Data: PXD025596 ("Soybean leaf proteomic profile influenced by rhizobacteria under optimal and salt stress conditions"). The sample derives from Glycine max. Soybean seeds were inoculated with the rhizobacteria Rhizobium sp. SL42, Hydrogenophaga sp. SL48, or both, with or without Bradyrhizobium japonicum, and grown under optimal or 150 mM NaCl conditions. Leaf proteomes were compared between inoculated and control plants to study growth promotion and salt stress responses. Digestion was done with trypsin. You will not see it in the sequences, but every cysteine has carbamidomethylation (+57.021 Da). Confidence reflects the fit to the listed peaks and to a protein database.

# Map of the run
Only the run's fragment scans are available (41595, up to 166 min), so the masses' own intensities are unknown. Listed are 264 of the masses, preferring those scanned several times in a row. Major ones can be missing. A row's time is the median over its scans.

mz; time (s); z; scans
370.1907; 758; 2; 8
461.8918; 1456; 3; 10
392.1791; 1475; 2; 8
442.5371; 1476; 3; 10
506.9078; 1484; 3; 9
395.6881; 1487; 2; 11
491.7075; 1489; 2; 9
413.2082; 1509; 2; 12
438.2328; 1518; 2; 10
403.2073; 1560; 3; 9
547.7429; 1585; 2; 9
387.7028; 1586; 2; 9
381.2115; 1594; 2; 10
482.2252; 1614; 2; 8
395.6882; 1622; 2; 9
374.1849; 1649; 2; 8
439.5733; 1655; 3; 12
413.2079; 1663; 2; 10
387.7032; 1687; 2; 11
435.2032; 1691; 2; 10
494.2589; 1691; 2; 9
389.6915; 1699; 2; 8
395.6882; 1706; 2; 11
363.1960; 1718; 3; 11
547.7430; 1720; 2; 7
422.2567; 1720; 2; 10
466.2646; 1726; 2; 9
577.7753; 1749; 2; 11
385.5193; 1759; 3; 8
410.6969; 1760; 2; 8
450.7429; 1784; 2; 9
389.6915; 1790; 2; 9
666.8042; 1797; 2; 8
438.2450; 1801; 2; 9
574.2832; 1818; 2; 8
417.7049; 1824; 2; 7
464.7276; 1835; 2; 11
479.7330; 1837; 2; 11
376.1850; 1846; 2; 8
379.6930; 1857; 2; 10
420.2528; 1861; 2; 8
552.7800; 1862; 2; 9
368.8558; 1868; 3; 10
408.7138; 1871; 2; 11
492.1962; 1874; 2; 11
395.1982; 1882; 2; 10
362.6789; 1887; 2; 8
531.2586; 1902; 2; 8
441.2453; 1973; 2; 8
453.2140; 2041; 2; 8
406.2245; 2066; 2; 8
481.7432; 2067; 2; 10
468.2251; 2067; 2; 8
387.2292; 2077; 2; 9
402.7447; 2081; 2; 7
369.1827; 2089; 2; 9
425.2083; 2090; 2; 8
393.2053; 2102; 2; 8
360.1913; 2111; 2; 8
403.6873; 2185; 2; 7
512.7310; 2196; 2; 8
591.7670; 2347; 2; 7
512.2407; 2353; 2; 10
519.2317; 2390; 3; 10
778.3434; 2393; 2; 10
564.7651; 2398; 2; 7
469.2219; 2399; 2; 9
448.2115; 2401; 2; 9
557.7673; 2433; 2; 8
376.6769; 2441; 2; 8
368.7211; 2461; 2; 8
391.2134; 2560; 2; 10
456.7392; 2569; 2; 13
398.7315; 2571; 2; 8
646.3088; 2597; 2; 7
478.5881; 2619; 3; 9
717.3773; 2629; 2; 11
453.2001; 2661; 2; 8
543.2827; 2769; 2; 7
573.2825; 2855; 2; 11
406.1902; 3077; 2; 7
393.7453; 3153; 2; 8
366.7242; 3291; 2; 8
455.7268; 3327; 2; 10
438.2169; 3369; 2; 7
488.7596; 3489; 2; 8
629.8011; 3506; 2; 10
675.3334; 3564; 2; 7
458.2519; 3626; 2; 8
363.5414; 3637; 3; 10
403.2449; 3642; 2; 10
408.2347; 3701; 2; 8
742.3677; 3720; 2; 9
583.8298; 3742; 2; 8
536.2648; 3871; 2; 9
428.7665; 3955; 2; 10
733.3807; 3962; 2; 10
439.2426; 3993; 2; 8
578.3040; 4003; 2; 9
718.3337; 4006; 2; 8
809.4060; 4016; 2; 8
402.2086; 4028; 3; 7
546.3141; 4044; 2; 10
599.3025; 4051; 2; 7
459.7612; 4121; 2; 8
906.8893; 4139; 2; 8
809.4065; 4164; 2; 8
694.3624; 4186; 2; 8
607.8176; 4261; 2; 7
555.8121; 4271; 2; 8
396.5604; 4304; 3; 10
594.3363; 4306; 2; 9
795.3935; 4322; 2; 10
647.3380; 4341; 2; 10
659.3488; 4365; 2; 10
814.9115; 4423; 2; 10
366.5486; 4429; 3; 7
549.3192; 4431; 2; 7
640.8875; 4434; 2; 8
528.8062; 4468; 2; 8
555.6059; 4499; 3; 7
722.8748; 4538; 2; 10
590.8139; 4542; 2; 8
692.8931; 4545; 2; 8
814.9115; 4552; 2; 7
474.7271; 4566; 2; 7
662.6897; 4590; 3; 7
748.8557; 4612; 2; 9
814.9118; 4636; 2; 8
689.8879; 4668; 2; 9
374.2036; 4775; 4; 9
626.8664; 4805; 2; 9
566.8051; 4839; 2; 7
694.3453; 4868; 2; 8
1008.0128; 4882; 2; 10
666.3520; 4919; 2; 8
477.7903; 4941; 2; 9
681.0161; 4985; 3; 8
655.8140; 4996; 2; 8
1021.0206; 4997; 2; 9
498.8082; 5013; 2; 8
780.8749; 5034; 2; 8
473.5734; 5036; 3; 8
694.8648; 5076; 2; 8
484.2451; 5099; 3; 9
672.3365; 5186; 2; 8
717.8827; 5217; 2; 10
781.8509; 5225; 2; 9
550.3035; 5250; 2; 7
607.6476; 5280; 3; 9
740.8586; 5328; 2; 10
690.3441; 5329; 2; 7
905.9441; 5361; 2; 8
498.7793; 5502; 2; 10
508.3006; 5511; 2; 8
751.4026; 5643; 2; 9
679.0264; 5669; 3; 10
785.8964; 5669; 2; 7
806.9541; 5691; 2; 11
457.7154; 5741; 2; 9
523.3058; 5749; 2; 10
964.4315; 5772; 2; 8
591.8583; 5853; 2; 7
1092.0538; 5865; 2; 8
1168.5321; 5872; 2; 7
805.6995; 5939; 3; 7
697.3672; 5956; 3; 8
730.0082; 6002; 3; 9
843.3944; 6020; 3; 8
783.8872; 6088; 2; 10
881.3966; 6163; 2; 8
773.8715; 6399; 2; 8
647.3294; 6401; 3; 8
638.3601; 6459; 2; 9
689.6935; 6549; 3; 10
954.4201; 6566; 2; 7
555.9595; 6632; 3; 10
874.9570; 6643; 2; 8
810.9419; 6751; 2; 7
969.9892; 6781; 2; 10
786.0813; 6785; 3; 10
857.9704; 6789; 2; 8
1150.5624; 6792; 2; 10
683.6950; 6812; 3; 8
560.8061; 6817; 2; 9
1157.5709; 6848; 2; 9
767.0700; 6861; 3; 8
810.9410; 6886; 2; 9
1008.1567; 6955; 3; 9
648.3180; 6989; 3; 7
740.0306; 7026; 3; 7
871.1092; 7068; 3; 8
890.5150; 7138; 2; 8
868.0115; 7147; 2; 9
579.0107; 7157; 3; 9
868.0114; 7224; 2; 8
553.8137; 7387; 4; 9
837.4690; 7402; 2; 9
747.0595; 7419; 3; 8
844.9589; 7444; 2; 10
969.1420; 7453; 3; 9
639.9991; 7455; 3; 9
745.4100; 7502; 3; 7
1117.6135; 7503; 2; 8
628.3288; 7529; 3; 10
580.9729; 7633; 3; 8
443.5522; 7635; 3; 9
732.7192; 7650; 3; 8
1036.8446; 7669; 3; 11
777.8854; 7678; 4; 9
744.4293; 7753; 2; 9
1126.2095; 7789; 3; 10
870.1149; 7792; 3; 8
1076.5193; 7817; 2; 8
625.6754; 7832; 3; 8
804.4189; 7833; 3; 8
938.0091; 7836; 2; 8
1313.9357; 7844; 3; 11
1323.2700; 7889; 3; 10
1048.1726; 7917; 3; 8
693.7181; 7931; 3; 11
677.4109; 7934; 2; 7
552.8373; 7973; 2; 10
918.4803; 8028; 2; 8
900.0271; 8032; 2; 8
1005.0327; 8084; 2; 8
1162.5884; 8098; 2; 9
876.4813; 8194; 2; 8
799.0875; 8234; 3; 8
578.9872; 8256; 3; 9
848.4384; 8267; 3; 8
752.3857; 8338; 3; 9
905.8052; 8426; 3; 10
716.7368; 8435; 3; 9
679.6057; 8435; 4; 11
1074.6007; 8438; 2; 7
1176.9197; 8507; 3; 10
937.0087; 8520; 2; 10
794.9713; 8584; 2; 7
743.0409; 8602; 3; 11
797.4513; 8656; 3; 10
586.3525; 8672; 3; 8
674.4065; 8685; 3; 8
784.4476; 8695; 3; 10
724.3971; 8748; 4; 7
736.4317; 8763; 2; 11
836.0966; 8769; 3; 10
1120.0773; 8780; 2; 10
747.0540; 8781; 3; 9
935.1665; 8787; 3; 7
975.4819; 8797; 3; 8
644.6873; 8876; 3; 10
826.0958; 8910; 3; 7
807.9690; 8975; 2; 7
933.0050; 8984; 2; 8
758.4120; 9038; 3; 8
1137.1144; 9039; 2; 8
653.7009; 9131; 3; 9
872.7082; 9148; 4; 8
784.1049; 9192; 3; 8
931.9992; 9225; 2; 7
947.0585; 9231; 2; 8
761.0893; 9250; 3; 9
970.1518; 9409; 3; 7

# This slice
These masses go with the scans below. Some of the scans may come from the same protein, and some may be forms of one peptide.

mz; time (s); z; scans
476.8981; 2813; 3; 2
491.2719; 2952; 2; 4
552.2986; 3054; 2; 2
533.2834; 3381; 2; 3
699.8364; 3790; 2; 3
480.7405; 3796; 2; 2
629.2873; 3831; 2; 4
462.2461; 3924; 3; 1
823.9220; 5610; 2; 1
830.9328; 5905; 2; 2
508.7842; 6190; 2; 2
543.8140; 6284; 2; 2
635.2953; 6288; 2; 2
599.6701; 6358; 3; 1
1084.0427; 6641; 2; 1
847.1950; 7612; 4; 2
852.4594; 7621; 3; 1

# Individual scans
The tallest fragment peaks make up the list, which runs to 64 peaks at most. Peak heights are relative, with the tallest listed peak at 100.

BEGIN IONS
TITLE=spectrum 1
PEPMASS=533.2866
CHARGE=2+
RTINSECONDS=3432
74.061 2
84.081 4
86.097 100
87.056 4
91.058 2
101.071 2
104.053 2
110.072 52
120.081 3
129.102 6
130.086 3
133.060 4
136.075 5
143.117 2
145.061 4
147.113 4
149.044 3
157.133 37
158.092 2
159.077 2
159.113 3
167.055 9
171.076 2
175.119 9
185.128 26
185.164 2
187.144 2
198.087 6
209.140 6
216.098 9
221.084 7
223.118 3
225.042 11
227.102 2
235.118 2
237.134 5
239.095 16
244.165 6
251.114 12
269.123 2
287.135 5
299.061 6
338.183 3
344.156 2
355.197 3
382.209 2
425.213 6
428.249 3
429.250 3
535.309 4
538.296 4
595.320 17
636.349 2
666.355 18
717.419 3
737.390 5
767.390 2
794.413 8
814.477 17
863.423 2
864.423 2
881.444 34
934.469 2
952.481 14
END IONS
Matches:
1. IASGAAGISYR, 99%
Peak identities:
86.097 → immonium L/I
136.075 → immonium Y
145.061 → SG internal
157.133 → a2
158.092 → y1-NH3
159.077 → AS internal
175.119 → y1
185.128 → b2
198.087 → ASG-H2O internal
216.098 → ASG internal
244.165 → a3
287.135 → ASGA internal
338.183 → y2
382.209 → b5-H2O
425.213 → y3
538.296 → y4
595.320 → y5
666.355 → y6
737.390 → y7
794.413 → y8
864.423 → y9-NH3
881.444 → y9
934.469 → y10-H2O
952.481 → y10

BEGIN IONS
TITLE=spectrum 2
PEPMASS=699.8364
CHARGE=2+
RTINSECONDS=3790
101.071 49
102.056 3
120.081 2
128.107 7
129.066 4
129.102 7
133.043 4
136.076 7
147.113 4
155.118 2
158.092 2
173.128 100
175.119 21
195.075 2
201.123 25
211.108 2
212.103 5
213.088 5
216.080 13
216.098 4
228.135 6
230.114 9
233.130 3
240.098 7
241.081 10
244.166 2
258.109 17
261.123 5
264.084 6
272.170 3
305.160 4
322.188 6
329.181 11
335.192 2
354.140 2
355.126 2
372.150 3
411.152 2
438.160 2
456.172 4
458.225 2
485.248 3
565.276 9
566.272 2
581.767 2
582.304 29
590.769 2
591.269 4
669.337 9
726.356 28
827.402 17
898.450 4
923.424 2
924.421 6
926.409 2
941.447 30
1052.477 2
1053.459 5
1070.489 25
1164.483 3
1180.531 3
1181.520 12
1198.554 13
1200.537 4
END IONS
Matches:
1. TVQENTGSPYFR, 99%
Peak identities:
101.071 → immonium Q
102.056 → immonium E
120.081 → immonium F
136.076 → immonium Y
158.092 → y1-NH3
173.128 → a2
175.119 → y1
201.123 → b2
216.098 → NT internal
228.135 → VQ internal
230.114 → QE-CO internal
233.130 → PY-CO internal
240.098 → QE-H2O internal
258.109 → QE internal
261.123 → PY internal
305.160 → y2-NH3
322.188 → y2
329.181 → b3
354.140 → QEN-H2O internal
372.150 → QEN internal
458.225 → b4
485.248 → y3
565.276 → y4-NH3
582.304 → y4
590.769 → y10-H2O++
591.269 → y10-NH3++
669.337 → y5
726.356 → y6
827.402 → y7
924.421 → y8-NH3
941.447 → y8
1052.477 → y9-H2O
1053.459 → y9-NH3
1070.489 → y9
1180.531 → y10-H2O
1181.520 → y10-NH3
1198.554 → y10

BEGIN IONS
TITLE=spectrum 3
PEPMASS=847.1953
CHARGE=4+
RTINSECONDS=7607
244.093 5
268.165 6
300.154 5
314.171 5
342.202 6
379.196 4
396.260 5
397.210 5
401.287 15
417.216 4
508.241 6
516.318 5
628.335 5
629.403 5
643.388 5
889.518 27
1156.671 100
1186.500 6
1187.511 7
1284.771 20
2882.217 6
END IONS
Matches:
1. EALTEMREDESEGADILLVKPGLPYLDIIR, 60%
Peak identities:
244.093 → GAD internal
268.165 → PGL internal
300.154 → ADI internal
314.171 → b3
342.202 → DIL internal
396.260 → KPGL internal
397.210 → b4-H2O
401.287 → y3
516.318 → y4
629.403 → y5
889.518 → y7
1156.671 → y10
1186.500 → b10-H2O
1187.511 → b10-H2O iso1
1284.771 → y11

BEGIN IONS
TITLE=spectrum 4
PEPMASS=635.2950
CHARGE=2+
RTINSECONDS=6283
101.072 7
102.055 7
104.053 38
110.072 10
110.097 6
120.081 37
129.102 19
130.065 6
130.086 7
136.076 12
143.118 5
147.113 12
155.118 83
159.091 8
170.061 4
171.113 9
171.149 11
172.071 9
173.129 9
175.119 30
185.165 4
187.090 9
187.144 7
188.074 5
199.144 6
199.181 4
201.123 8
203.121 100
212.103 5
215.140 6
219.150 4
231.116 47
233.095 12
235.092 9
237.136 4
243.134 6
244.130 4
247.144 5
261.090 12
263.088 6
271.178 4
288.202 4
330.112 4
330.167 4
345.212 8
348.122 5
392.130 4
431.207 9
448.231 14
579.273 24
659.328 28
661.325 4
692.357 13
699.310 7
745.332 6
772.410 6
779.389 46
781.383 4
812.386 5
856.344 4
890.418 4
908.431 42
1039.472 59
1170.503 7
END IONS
Matches:
1. VMMESLMCLR, 99%
Peak identities:
102.055 → immonium E
104.053 → immonium M
173.129 → SL-CO internal
175.119 → y1
201.123 → SL internal
203.121 → a2
231.116 → b2
233.095 → ME-CO internal
235.092 → MM-CO internal
261.090 → ME internal
263.088 → MM internal
271.178 → y2-NH3
288.202 → y2
330.112 → MES-H2O internal
330.167 → ESL internal
348.122 → MES internal
392.130 → MME internal
431.207 → y3-NH3
448.231 → y3
579.273 → y4
692.357 → y5
779.389 → y6
890.418 → y7-H2O
908.431 → y7
1039.472 → y8
1170.503 → y9

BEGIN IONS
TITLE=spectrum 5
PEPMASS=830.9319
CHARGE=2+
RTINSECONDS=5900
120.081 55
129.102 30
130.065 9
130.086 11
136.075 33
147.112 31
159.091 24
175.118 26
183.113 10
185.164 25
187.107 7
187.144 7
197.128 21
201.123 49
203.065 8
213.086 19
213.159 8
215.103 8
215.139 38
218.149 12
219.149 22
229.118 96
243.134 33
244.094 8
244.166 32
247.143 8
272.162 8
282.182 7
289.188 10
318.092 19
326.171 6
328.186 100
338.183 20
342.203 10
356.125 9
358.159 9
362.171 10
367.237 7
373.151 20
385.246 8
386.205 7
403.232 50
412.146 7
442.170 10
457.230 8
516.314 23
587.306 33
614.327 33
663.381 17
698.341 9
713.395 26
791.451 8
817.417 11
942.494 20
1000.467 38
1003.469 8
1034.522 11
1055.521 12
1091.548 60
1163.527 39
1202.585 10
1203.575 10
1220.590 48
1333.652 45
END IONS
Matches:
1. ITIGLYGDDVPAGVDR, 99%
Peak identities:
136.075 → immonium Y
175.118 → y1
187.144 → a2
197.128 → b2-H2O
215.139 → b2
272.162 → TIG internal
367.237 → b4-H2O
385.246 → b4
614.327 → y6
713.395 → y7
1000.467 → y10
1163.527 → y11
1333.652 → y13

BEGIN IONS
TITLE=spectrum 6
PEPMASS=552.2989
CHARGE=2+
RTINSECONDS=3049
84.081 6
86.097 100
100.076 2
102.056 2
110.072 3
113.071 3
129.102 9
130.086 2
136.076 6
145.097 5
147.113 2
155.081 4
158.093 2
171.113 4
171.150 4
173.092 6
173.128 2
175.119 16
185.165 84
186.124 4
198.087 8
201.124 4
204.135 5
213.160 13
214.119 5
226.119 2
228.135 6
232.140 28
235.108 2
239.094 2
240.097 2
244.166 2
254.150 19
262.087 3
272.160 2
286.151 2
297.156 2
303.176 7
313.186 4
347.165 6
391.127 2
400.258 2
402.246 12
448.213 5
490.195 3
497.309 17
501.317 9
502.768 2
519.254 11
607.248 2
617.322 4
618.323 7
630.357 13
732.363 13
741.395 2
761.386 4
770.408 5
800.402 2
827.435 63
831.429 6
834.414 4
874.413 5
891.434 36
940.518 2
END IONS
Matches:
1. VIGGM[Oxidation]EVVQR, 99%
Peak identities:
86.097 → immonium L/I
102.056 → immonium E
158.093 → y1-NH3
171.113 → IG internal
175.119 → y1
185.165 → a2
213.160 → b2
228.135 → VQ internal
262.087 → GGM[Oxidation] internal
286.151 → y2-NH3
303.176 → y2
391.127 → GGM[Oxidation]E internal
402.246 → y3
501.317 → y4
502.768 → y9++
630.357 → y5
827.435 → y8-CH4SO
834.414 → y7
874.413 → y8-NH3
891.434 → y8
940.518 → y9-CH4SO

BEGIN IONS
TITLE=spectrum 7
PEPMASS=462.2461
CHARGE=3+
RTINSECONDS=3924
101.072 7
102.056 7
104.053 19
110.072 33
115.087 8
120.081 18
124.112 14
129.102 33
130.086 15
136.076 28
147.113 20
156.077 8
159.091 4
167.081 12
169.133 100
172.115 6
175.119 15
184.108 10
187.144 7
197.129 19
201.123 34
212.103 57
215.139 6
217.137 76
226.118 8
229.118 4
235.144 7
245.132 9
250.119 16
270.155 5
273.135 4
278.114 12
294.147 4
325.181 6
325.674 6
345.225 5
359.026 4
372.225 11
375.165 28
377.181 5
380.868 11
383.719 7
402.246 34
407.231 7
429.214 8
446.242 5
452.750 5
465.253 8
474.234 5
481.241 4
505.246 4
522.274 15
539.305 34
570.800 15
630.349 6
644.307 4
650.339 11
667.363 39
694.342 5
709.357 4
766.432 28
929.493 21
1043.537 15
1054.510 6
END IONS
Matches:
1. IMPNYVQHGGLR, 90%
Peak identities:
101.072 → immonium Q
104.053 → immonium M
110.072 → immonium H
136.076 → immonium Y
175.119 → y1
184.108 → PN-CO internal
212.103 → PN internal
217.137 → a2
245.132 → b2
250.119 → NY-CO internal
270.155 → y5++
278.114 → NY internal
325.674 → y6-NH3++
345.225 → y3
375.165 → PNY internal
377.181 → NYV internal
380.868 → y10+++
383.719 → y7++
402.246 → y4
465.253 → y8++
474.234 → PNYV internal
522.274 → y9++
539.305 → y5
570.800 → y10++
650.339 → y6-NH3
667.363 → y6
766.432 → y7
929.493 → y8
1043.537 → y9

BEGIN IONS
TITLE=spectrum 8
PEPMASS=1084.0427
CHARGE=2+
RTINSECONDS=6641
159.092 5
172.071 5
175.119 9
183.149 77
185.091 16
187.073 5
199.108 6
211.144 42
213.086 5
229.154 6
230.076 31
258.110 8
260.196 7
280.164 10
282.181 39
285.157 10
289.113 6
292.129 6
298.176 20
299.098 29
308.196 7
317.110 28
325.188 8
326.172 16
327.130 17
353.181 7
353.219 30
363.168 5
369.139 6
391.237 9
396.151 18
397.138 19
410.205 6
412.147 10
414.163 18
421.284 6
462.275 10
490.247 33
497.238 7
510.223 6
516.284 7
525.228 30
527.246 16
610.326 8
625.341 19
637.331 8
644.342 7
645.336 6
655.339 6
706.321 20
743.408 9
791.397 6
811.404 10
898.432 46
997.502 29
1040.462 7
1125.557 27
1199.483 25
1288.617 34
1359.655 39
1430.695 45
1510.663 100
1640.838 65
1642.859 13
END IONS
Matches:
1. DNSPLPIAAYQVSGEYAMIK, 99%
Peak identities:
183.149 → PL-CO internal
185.091 → SP internal
187.073 → GE internal
211.144 → PL internal
230.076 → b2
260.196 → y2
280.164 → SPL-H2O internal
282.181 → PIA internal
289.113 → a3
292.129 → YQ internal
298.176 → SPL internal
299.098 → b3-H2O
308.196 → PLP internal
317.110 → b3
353.219 → PIAA internal
363.168 → AYQ internal
391.237 → y3
396.151 → b4-H2O
397.138 → b4-NH3
414.163 → b4
421.284 → PLPI internal
462.275 → y4
510.223 → b5-NH3
516.284 → PIAAY internal
527.246 → b5
625.341 → y5
644.342 → PIAAYQ internal
791.397 → b8-NH3
811.404 → y7
898.432 → y8
997.502 → y9
1125.557 → y10
1288.617 → y11
1359.655 → y12
1430.695 → y13
1640.838 → y15

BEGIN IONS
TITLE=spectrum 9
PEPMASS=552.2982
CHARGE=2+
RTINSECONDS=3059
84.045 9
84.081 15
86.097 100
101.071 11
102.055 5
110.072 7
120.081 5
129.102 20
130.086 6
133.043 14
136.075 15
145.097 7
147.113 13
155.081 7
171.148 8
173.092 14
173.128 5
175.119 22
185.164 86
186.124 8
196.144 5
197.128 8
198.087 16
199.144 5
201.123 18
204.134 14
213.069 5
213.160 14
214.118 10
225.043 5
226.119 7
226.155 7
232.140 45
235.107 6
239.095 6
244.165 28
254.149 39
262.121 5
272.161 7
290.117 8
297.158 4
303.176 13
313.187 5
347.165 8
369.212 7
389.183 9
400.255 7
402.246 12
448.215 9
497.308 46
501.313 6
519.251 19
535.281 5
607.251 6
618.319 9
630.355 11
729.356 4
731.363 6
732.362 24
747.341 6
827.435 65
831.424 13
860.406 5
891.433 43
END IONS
The same precursor as scan 6 and at about the same time. Recurring here: that scan's b2, y1, y2, y3, y4, y5 and y8.
Matches:
1. VIGGM[Oxidation]EVVQR, 99%
Peak identities:
84.045 → immonium E-H2O
86.097 → immonium L/I
101.071 → immonium Q
102.055 → immonium E
175.119 → y1
185.164 → a2
213.160 → b2
303.176 → y2
402.246 → y3
501.313 → y4
630.355 → y5
827.435 → y8-CH4SO
891.433 → y8

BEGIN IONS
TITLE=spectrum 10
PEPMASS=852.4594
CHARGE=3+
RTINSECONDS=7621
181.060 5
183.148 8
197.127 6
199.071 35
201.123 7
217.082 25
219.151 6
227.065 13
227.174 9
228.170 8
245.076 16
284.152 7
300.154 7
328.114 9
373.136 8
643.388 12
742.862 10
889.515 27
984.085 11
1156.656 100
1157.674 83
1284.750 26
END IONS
Matches:
1. EDESEGADILLVKPGLPYLDIIR, 60%
Peak identities:
217.082 → a2
227.065 → b2-H2O
227.174 → IL internal
228.170 → VK internal
245.076 → b2
300.154 → ADI internal
373.136 → EGAD internal
889.515 → y7
1156.656 → y10
1284.750 → y11

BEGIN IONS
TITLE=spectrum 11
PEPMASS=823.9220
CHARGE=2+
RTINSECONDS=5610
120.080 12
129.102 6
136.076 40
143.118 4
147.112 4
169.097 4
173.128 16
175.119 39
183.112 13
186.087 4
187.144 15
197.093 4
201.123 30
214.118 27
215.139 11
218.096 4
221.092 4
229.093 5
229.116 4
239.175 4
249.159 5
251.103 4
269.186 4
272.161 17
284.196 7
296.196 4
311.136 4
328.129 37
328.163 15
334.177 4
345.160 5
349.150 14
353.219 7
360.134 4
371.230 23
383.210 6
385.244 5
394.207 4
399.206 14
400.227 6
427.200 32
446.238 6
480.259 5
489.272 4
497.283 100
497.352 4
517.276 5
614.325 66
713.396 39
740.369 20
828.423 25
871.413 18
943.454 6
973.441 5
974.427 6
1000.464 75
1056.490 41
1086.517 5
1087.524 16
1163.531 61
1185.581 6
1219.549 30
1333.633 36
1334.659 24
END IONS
Matches:
1. VTIGLYGDDVPAGVDR, 99%
Peak identities:
136.076 → immonium Y
169.097 → PA internal
173.128 → a2
175.119 → y1
183.112 → b2-H2O
187.144 → TI-CO internal
201.123 → b2
215.139 → TI internal
221.092 → YG internal
272.161 → TIG internal
284.196 → IGL internal
296.196 → b3-H2O
334.177 → GLY internal
353.219 → b4-H2O
371.230 → b4
385.244 → TIGL internal
446.238 → y4
517.276 → y5
614.325 → y6
713.396 → y7
828.423 → y8
943.454 → y9
1000.464 → y10
1163.531 → y11
1333.633 → y13

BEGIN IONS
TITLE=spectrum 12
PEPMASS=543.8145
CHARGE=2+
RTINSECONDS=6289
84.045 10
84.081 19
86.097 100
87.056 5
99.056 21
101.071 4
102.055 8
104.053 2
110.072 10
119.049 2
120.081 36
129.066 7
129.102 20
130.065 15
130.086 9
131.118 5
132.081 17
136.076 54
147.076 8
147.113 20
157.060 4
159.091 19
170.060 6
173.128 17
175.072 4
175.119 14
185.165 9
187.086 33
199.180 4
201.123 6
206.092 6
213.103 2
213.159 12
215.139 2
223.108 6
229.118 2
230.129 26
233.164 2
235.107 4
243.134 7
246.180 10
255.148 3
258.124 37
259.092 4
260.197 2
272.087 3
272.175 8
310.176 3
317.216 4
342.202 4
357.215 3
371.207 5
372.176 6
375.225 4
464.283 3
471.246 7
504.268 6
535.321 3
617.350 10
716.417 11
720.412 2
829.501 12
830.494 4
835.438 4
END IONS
Matches:
1. AWLVIEEVK, 99%
Peak identities:
84.045 → immonium E-H2O
84.081 → immonium K-NH3
86.097 → immonium L/I
102.055 → immonium E
129.102 → y1-H2O
130.086 → y1-NH3
147.113 → y1
159.091 → immonium W
230.129 → a2
246.180 → y2
258.124 → b2
342.202 → VIE internal
357.215 → y3-H2O
371.207 → b3
372.176 → IEE internal
375.225 → y3
471.246 → VIEE internal
504.268 → y4
617.350 → y5
716.417 → y6
829.501 → y7

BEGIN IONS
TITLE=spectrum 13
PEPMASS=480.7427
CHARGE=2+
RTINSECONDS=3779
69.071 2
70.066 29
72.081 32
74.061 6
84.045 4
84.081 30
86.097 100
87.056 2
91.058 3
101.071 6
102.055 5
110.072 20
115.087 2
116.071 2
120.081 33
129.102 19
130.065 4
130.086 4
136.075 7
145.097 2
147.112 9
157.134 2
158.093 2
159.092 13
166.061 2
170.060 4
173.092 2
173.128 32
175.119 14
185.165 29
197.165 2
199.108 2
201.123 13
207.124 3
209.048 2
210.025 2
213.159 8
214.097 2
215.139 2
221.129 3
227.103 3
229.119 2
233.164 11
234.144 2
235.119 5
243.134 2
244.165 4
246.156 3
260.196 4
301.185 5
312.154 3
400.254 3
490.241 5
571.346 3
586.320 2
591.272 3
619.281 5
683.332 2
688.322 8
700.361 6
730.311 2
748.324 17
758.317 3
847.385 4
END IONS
Matches:
1. LVEEWER, 98%
Peak identities:
72.081 → immonium V
84.045 → immonium E-H2O
86.097 → immonium L/I
102.055 → immonium E
158.093 → y1-NH3
159.092 → immonium W
175.119 → y1
185.165 → a2
201.123 → VE-CO internal
213.159 → b2
229.119 → VE internal
490.241 → y3
619.281 → y4
730.311 → y5-H2O
748.324 → y5
847.385 → y6

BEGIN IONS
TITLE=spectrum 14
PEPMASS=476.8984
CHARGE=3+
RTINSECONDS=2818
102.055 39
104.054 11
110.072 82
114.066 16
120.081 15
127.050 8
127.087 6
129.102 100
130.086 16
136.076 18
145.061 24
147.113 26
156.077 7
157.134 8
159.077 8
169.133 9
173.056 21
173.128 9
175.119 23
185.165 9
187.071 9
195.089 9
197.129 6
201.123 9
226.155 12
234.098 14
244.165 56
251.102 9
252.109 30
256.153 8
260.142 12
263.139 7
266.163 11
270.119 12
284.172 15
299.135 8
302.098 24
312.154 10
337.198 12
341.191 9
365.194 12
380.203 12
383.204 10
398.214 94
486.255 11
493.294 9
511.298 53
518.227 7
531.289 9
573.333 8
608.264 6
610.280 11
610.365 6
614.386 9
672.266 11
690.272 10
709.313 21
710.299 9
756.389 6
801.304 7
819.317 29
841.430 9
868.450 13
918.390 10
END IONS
Matches:
1. DGEMKEEVIGGHK, 99%
Peak identities:
102.055 → immonium E
104.054 → immonium M
110.072 → immonium H
129.102 → y1-H2O
130.086 → y1-NH3
145.061 → a2
147.113 → y1
159.077 → GE-CO internal
173.056 → b2
187.071 → GE internal
195.089 → GH internal
252.109 → GGH internal
256.153 → y5++
260.142 → MK internal
266.163 → y2-H2O
284.172 → y2
302.098 → b3
341.191 → y3
365.194 → IGGH internal
380.203 → y4-H2O
398.214 → y4
486.255 → KEEV internal
511.298 → y5
518.227 → EMKE internal
610.365 → y6
672.266 → b6-H2O
690.272 → b6
801.304 → b7-H2O
819.317 → b7
868.450 → y8
918.390 → b8

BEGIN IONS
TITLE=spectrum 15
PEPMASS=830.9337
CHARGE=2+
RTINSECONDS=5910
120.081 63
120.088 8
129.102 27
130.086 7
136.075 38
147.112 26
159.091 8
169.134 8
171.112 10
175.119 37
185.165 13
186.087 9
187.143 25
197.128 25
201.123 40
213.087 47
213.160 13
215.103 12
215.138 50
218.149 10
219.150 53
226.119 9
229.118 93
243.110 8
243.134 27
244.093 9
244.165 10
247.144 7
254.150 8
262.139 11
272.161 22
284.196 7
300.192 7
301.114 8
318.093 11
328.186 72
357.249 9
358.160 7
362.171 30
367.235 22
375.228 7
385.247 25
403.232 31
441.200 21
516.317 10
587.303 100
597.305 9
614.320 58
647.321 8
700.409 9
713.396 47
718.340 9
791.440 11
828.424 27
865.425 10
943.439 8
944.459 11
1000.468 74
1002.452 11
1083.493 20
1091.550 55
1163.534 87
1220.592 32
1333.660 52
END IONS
The same precursor as scan 5 and at about the same time. Shared peaks include scan 5's b2, b4, y1, y6, y7, y10, y11 and y13.
Matches:
1. ITIGLYGDDVPAGVDR, 99%
Peak identities:
136.075 → immonium Y
175.119 → y1
187.143 → a2
197.128 → b2-H2O
215.138 → b2
226.119 → PAG internal
254.150 → TIG-H2O internal
272.161 → TIG internal
284.196 → IGL internal
357.249 → a4
367.235 → b4-H2O
385.247 → b4
597.305 → y6-NH3
614.320 → y6
700.409 → b7-H2O
713.396 → y7
828.424 → y8
943.439 → y9
1000.468 → y10
1163.534 → y11
1333.660 → y13

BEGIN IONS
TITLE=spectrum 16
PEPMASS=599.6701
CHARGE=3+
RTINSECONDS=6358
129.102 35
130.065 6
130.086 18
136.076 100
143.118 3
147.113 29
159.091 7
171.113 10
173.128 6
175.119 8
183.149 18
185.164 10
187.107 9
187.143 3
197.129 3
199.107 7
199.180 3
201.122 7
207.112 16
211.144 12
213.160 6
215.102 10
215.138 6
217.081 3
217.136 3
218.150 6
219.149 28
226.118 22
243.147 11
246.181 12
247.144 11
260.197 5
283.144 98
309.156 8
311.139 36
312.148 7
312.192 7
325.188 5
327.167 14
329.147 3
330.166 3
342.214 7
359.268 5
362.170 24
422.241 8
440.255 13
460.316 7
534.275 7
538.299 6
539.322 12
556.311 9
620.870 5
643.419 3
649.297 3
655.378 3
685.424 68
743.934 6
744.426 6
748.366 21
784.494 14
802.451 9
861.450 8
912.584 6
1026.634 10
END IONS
Matches:
1. FYFVDVNKVPQTLVK, 99%
Peak identities:
129.102 → y1-H2O
130.086 → y1-NH3
136.076 → immonium Y
147.113 → y1
185.164 → LV-CO internal
187.107 → VD-CO internal
187.143 → TL-CO internal
197.129 → VP internal
213.160 → LV internal
215.102 → VD internal
215.138 → TL internal
219.149 → FV-CO internal
226.118 → PQ internal
243.147 → NK internal
246.181 → y2
247.144 → FV internal
283.144 → a2
309.156 → PQT-H2O internal
311.139 → b2
325.188 → VPQ internal
327.167 → PQT internal
329.147 → DVN internal
342.214 → VNK internal
359.268 → y3
362.170 → FVD internal
460.316 → y4
539.322 → PQTLV internal
620.870 → y11++
685.424 → y6
743.934 → y13++
784.494 → y7
912.584 → y8
1026.634 → y9

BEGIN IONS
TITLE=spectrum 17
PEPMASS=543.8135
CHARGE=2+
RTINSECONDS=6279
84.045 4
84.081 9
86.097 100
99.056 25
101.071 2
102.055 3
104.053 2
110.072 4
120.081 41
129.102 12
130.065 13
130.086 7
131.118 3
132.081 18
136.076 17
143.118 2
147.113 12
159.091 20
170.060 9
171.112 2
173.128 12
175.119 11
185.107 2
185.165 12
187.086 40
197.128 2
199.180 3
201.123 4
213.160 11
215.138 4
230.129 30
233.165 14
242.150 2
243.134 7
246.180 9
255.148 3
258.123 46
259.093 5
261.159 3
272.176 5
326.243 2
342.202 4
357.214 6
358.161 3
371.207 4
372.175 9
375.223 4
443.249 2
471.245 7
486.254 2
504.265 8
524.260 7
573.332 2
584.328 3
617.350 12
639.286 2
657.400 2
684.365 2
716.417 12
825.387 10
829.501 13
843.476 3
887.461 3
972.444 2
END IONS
The same precursor as scan 12 and at about the same time. The peaks in common include scan 12's b3, y1, y2, y3, y4, y5, y6 and y7.
Matches:
1. AWLVIEEVK, 99%
Peak identities:
84.045 → immonium E-H2O
84.081 → immonium K-NH3
86.097 → immonium L/I
102.055 → immonium E
129.102 → y1-H2O
130.086 → y1-NH3
147.113 → y1
159.091 → immonium W
185.165 → LV-CO internal
213.160 → LV internal
215.138 → IE-CO internal
230.129 → a2
243.134 → IE internal
246.180 → y2
258.123 → b2
259.093 → EE internal
326.243 → LVI internal
342.202 → VIE internal
357.214 → y3-H2O
358.161 → EEV internal
371.207 → b3
372.175 → IEE internal
375.223 → y3
471.245 → VIEE internal
486.254 → y4-H2O
504.265 → y4
617.350 → y5
716.417 → y6
829.501 → y7

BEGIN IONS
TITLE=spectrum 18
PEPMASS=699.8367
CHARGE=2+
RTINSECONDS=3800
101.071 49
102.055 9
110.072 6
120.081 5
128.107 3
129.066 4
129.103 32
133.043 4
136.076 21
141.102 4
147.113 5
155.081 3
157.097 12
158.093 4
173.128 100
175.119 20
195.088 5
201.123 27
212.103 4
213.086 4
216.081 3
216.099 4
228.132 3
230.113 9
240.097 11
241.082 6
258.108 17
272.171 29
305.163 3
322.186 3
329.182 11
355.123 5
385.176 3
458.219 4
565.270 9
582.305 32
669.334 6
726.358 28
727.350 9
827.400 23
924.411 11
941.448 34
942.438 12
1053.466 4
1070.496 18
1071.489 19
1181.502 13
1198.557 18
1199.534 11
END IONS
Same precursor as scan 2 and at about the same time. Shared peaks include that scan's y2, y4, y5, y6, y7, y8, y9 and y10.
Matches:
1. TVQENTGSPYFR, 99%
Peak identities:
101.071 → immonium Q
102.055 → immonium E
120.081 → immonium F
136.076 → immonium Y
158.093 → y1-NH3
173.128 → a2
175.119 → y1
201.123 → b2
216.099 → NT internal
228.132 → VQ internal
230.113 → QE-CO internal
240.097 → QE-H2O internal
258.108 → QE internal
305.163 → y2-NH3
322.186 → y2
329.182 → b3
458.219 → b4
565.270 → y4-NH3
582.305 → y4
669.334 → y5
726.358 → y6
827.400 → y7
924.411 → y8-NH3
941.448 → y8
1053.466 → y9-NH3
1070.496 → y9
1198.557 → y10

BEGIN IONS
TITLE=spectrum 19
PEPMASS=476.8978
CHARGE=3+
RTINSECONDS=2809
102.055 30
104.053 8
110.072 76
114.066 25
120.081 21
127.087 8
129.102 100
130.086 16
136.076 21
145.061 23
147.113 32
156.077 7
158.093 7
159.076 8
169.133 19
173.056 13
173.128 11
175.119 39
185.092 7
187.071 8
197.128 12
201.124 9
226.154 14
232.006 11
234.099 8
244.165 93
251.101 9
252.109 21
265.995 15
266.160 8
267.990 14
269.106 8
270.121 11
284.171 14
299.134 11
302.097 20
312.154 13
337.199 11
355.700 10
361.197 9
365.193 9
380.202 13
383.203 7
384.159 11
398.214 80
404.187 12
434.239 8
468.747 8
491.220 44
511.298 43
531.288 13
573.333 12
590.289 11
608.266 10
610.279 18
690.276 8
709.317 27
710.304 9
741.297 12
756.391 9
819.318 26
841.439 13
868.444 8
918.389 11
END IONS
The same precursor as scan 14 and at about the same time. Recurring here: scan 14's b6, b7, b8, y1, y2, y4, y5 and y8.
Matches:
1. DGEMKEEVIGGHK, 99%
Peak identities:
102.055 → immonium E
104.053 → immonium M
110.072 → immonium H
129.102 → y1-H2O
130.086 → y1-NH3
145.061 → a2
147.113 → y1
173.056 → b2
252.109 → GGH internal
266.160 → y2-H2O
284.171 → y2
302.097 → b3
365.193 → IGGH internal
380.202 → y4-H2O
398.214 → y4
511.298 → y5
690.276 → b6
819.318 → b7
868.444 → y8
918.389 → b8

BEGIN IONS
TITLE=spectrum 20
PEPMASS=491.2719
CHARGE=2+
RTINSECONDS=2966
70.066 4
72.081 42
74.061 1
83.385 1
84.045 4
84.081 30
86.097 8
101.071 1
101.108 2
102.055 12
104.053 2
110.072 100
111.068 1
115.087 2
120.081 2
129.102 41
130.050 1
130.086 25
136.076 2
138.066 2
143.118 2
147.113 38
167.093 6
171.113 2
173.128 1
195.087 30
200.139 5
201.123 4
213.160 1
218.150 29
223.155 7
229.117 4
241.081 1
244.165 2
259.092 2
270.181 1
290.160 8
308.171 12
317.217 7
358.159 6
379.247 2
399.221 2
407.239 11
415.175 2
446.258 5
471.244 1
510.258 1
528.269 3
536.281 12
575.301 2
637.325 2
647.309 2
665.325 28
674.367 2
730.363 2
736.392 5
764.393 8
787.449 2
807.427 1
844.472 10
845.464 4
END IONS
Matches:
1. HGLVEEVAK, 99%
Peak identities:
72.081 → immonium V
84.045 → immonium E-H2O
84.081 → immonium K-NH3
86.097 → immonium L/I
101.108 → immonium K
102.055 → immonium E
110.072 → immonium H
129.102 → y1-H2O
130.086 → y1-NH3
143.118 → GL-CO internal
147.113 → y1
167.093 → a2
171.113 → GL internal
195.087 → b2
200.139 → y2-H2O
201.123 → y2-NH3
213.160 → LV internal
218.150 → y2
229.117 → VE internal
241.081 → EE-H2O internal
259.092 → EE internal
270.181 → GLV internal
290.160 → b3-H2O
308.171 → b3
317.217 → y3
358.159 → VEE internal
379.247 → a4
399.221 → GLVE internal
407.239 → b4
446.258 → y4
471.244 → LVEE internal
536.281 → b5
575.301 → y5
637.325 → a6
647.309 → b6-H2O
665.325 → b6
674.367 → y6
736.392 → a7
764.393 → b7
787.449 → y7
844.472 → y8

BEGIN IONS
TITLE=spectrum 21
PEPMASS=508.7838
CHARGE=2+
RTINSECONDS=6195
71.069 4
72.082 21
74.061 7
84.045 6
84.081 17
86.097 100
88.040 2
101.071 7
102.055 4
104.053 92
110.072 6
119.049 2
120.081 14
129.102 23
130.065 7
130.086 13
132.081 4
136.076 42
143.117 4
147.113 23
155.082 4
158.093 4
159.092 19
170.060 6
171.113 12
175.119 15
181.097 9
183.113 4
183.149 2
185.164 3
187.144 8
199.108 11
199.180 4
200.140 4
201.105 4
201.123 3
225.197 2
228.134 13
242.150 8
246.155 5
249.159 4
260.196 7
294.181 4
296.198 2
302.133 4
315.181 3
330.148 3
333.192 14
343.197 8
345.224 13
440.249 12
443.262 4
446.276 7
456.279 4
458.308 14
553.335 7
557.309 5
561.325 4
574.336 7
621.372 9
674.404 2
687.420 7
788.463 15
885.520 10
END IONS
Matches:
1. MPTIQLWK, 99%
Peak identities:
74.061 → immonium T
84.045 → immonium Q-NH3
84.081 → immonium K-NH3
86.097 → immonium L/I
101.071 → immonium Q
104.053 → immonium M
129.102 → y1-H2O
130.086 → y1-NH3
147.113 → y1
159.092 → immonium W
171.113 → PT-CO internal
181.097 → PT-H2O internal
199.108 → PT internal
201.105 → a2
242.150 → IQ internal
315.181 → y2-H2O
330.148 → b3
333.192 → y2
343.197 → TIQ internal
440.249 → PTIQ internal
443.262 → y7++
446.276 → y3
456.279 → TIQL internal
553.335 → PTIQL internal
557.309 → y4-NH3
574.336 → y4
687.420 → y5
788.463 → y6
885.520 → y7

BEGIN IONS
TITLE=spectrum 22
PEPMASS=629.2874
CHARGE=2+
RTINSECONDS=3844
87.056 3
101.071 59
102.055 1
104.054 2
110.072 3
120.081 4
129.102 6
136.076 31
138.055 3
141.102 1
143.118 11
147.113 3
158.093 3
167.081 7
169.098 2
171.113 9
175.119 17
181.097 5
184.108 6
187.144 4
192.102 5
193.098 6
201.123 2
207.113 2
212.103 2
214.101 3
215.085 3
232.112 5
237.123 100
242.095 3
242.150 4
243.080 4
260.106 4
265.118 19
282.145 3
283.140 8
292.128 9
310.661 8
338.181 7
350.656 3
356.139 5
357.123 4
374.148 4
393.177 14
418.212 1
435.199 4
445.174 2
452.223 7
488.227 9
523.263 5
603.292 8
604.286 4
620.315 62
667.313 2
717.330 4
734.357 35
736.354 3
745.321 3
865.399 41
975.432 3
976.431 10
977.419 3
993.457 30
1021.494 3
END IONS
Matches:
1. TYQMNPANYR, 99%
Peak identities:
87.056 → immonium N
101.071 → immonium Q
104.054 → immonium M
136.076 → immonium Y
141.102 → PA-CO internal
158.093 → y1-NH3
169.098 → PA internal
175.119 → y1
184.108 → NP-CO internal
212.103 → NP internal
232.112 → QM-CO internal
237.123 → a2
260.106 → QM internal
265.118 → b2
283.140 → NPA internal
292.128 → YQ internal
310.661 → y5++
338.181 → y2
374.148 → QMN internal
393.177 → b3
435.199 → y3-NH3
452.223 → y3
523.263 → y4
603.292 → y5-NH3
620.315 → y5
717.330 → y6-NH3
734.357 → y6
865.399 → y7
976.431 → y8-NH3
993.457 → y8

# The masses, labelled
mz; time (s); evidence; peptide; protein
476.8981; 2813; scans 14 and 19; DGEMKEEVIGGHK; Thioredoxin domain-containing protein (C6TFV5)
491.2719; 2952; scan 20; HGLVEEVAK; HEMB
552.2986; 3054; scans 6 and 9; VIGGM[Oxidation]EVVQR; CYP47
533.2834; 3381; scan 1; IASGAAGISYR; CYP47
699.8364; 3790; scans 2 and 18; TVQENTGSPYFR; CYP47
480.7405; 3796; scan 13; LVEEWER; CYP47
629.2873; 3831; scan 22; TYQMNPANYR; HEMB
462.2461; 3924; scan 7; IMPNYVQHGGLR; CYP47
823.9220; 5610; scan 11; VTIGLYGDDVPAGVDR; a variant or close relative of CYP47
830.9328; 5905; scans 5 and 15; ITIGLYGDDVPAGVDR; CYP47
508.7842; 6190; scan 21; MPTIQLWK; Thioredoxin domain-containing protein (C6TFV5)
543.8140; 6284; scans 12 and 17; AWLVIEEVK; Thioredoxin domain-containing protein (C6TFV5)
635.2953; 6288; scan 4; VMMESLMCLR; HEMB
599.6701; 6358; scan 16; FYFVDVNKVPQTLVK; Thioredoxin domain-containing protein (C6TFV5)
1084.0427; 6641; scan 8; DNSPLPIAAYQVSGEYAMIK; HEMB
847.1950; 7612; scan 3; EALTEMREDESEGADILLVKPGLPYLDIIR (uncertain); HEMB, if the peptide is right
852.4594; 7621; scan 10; EDESEGADILLVKPGLPYLDIIR (uncertain); HEMB, if the peptide is right

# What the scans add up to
- Scans 1, 2, 5, 6, 7, 9, 11, 13, 15 and 18: 7 peptides of PPIase cyclophilin-type domain-containing protein (CYP47, I1K194) or of its close relatives.
- Scans 4, 8, 20 and 22: 4 peptides of Delta-aminolevulinic acid dehydratase, chloroplastic (HEMB, P43210). These scans cover residues 141-149, 304-313, 347-366 and 379-388 of its 412 residues. Scans 3 and 10 may belong here too.
- Scans 12, 14, 16, 17, 19 and 21: 4 peptides of Thioredoxin domain-containing protein (LOC100783648, C6TFV5). These scans cover residues 132-146 and 153-182 of its 189 residues.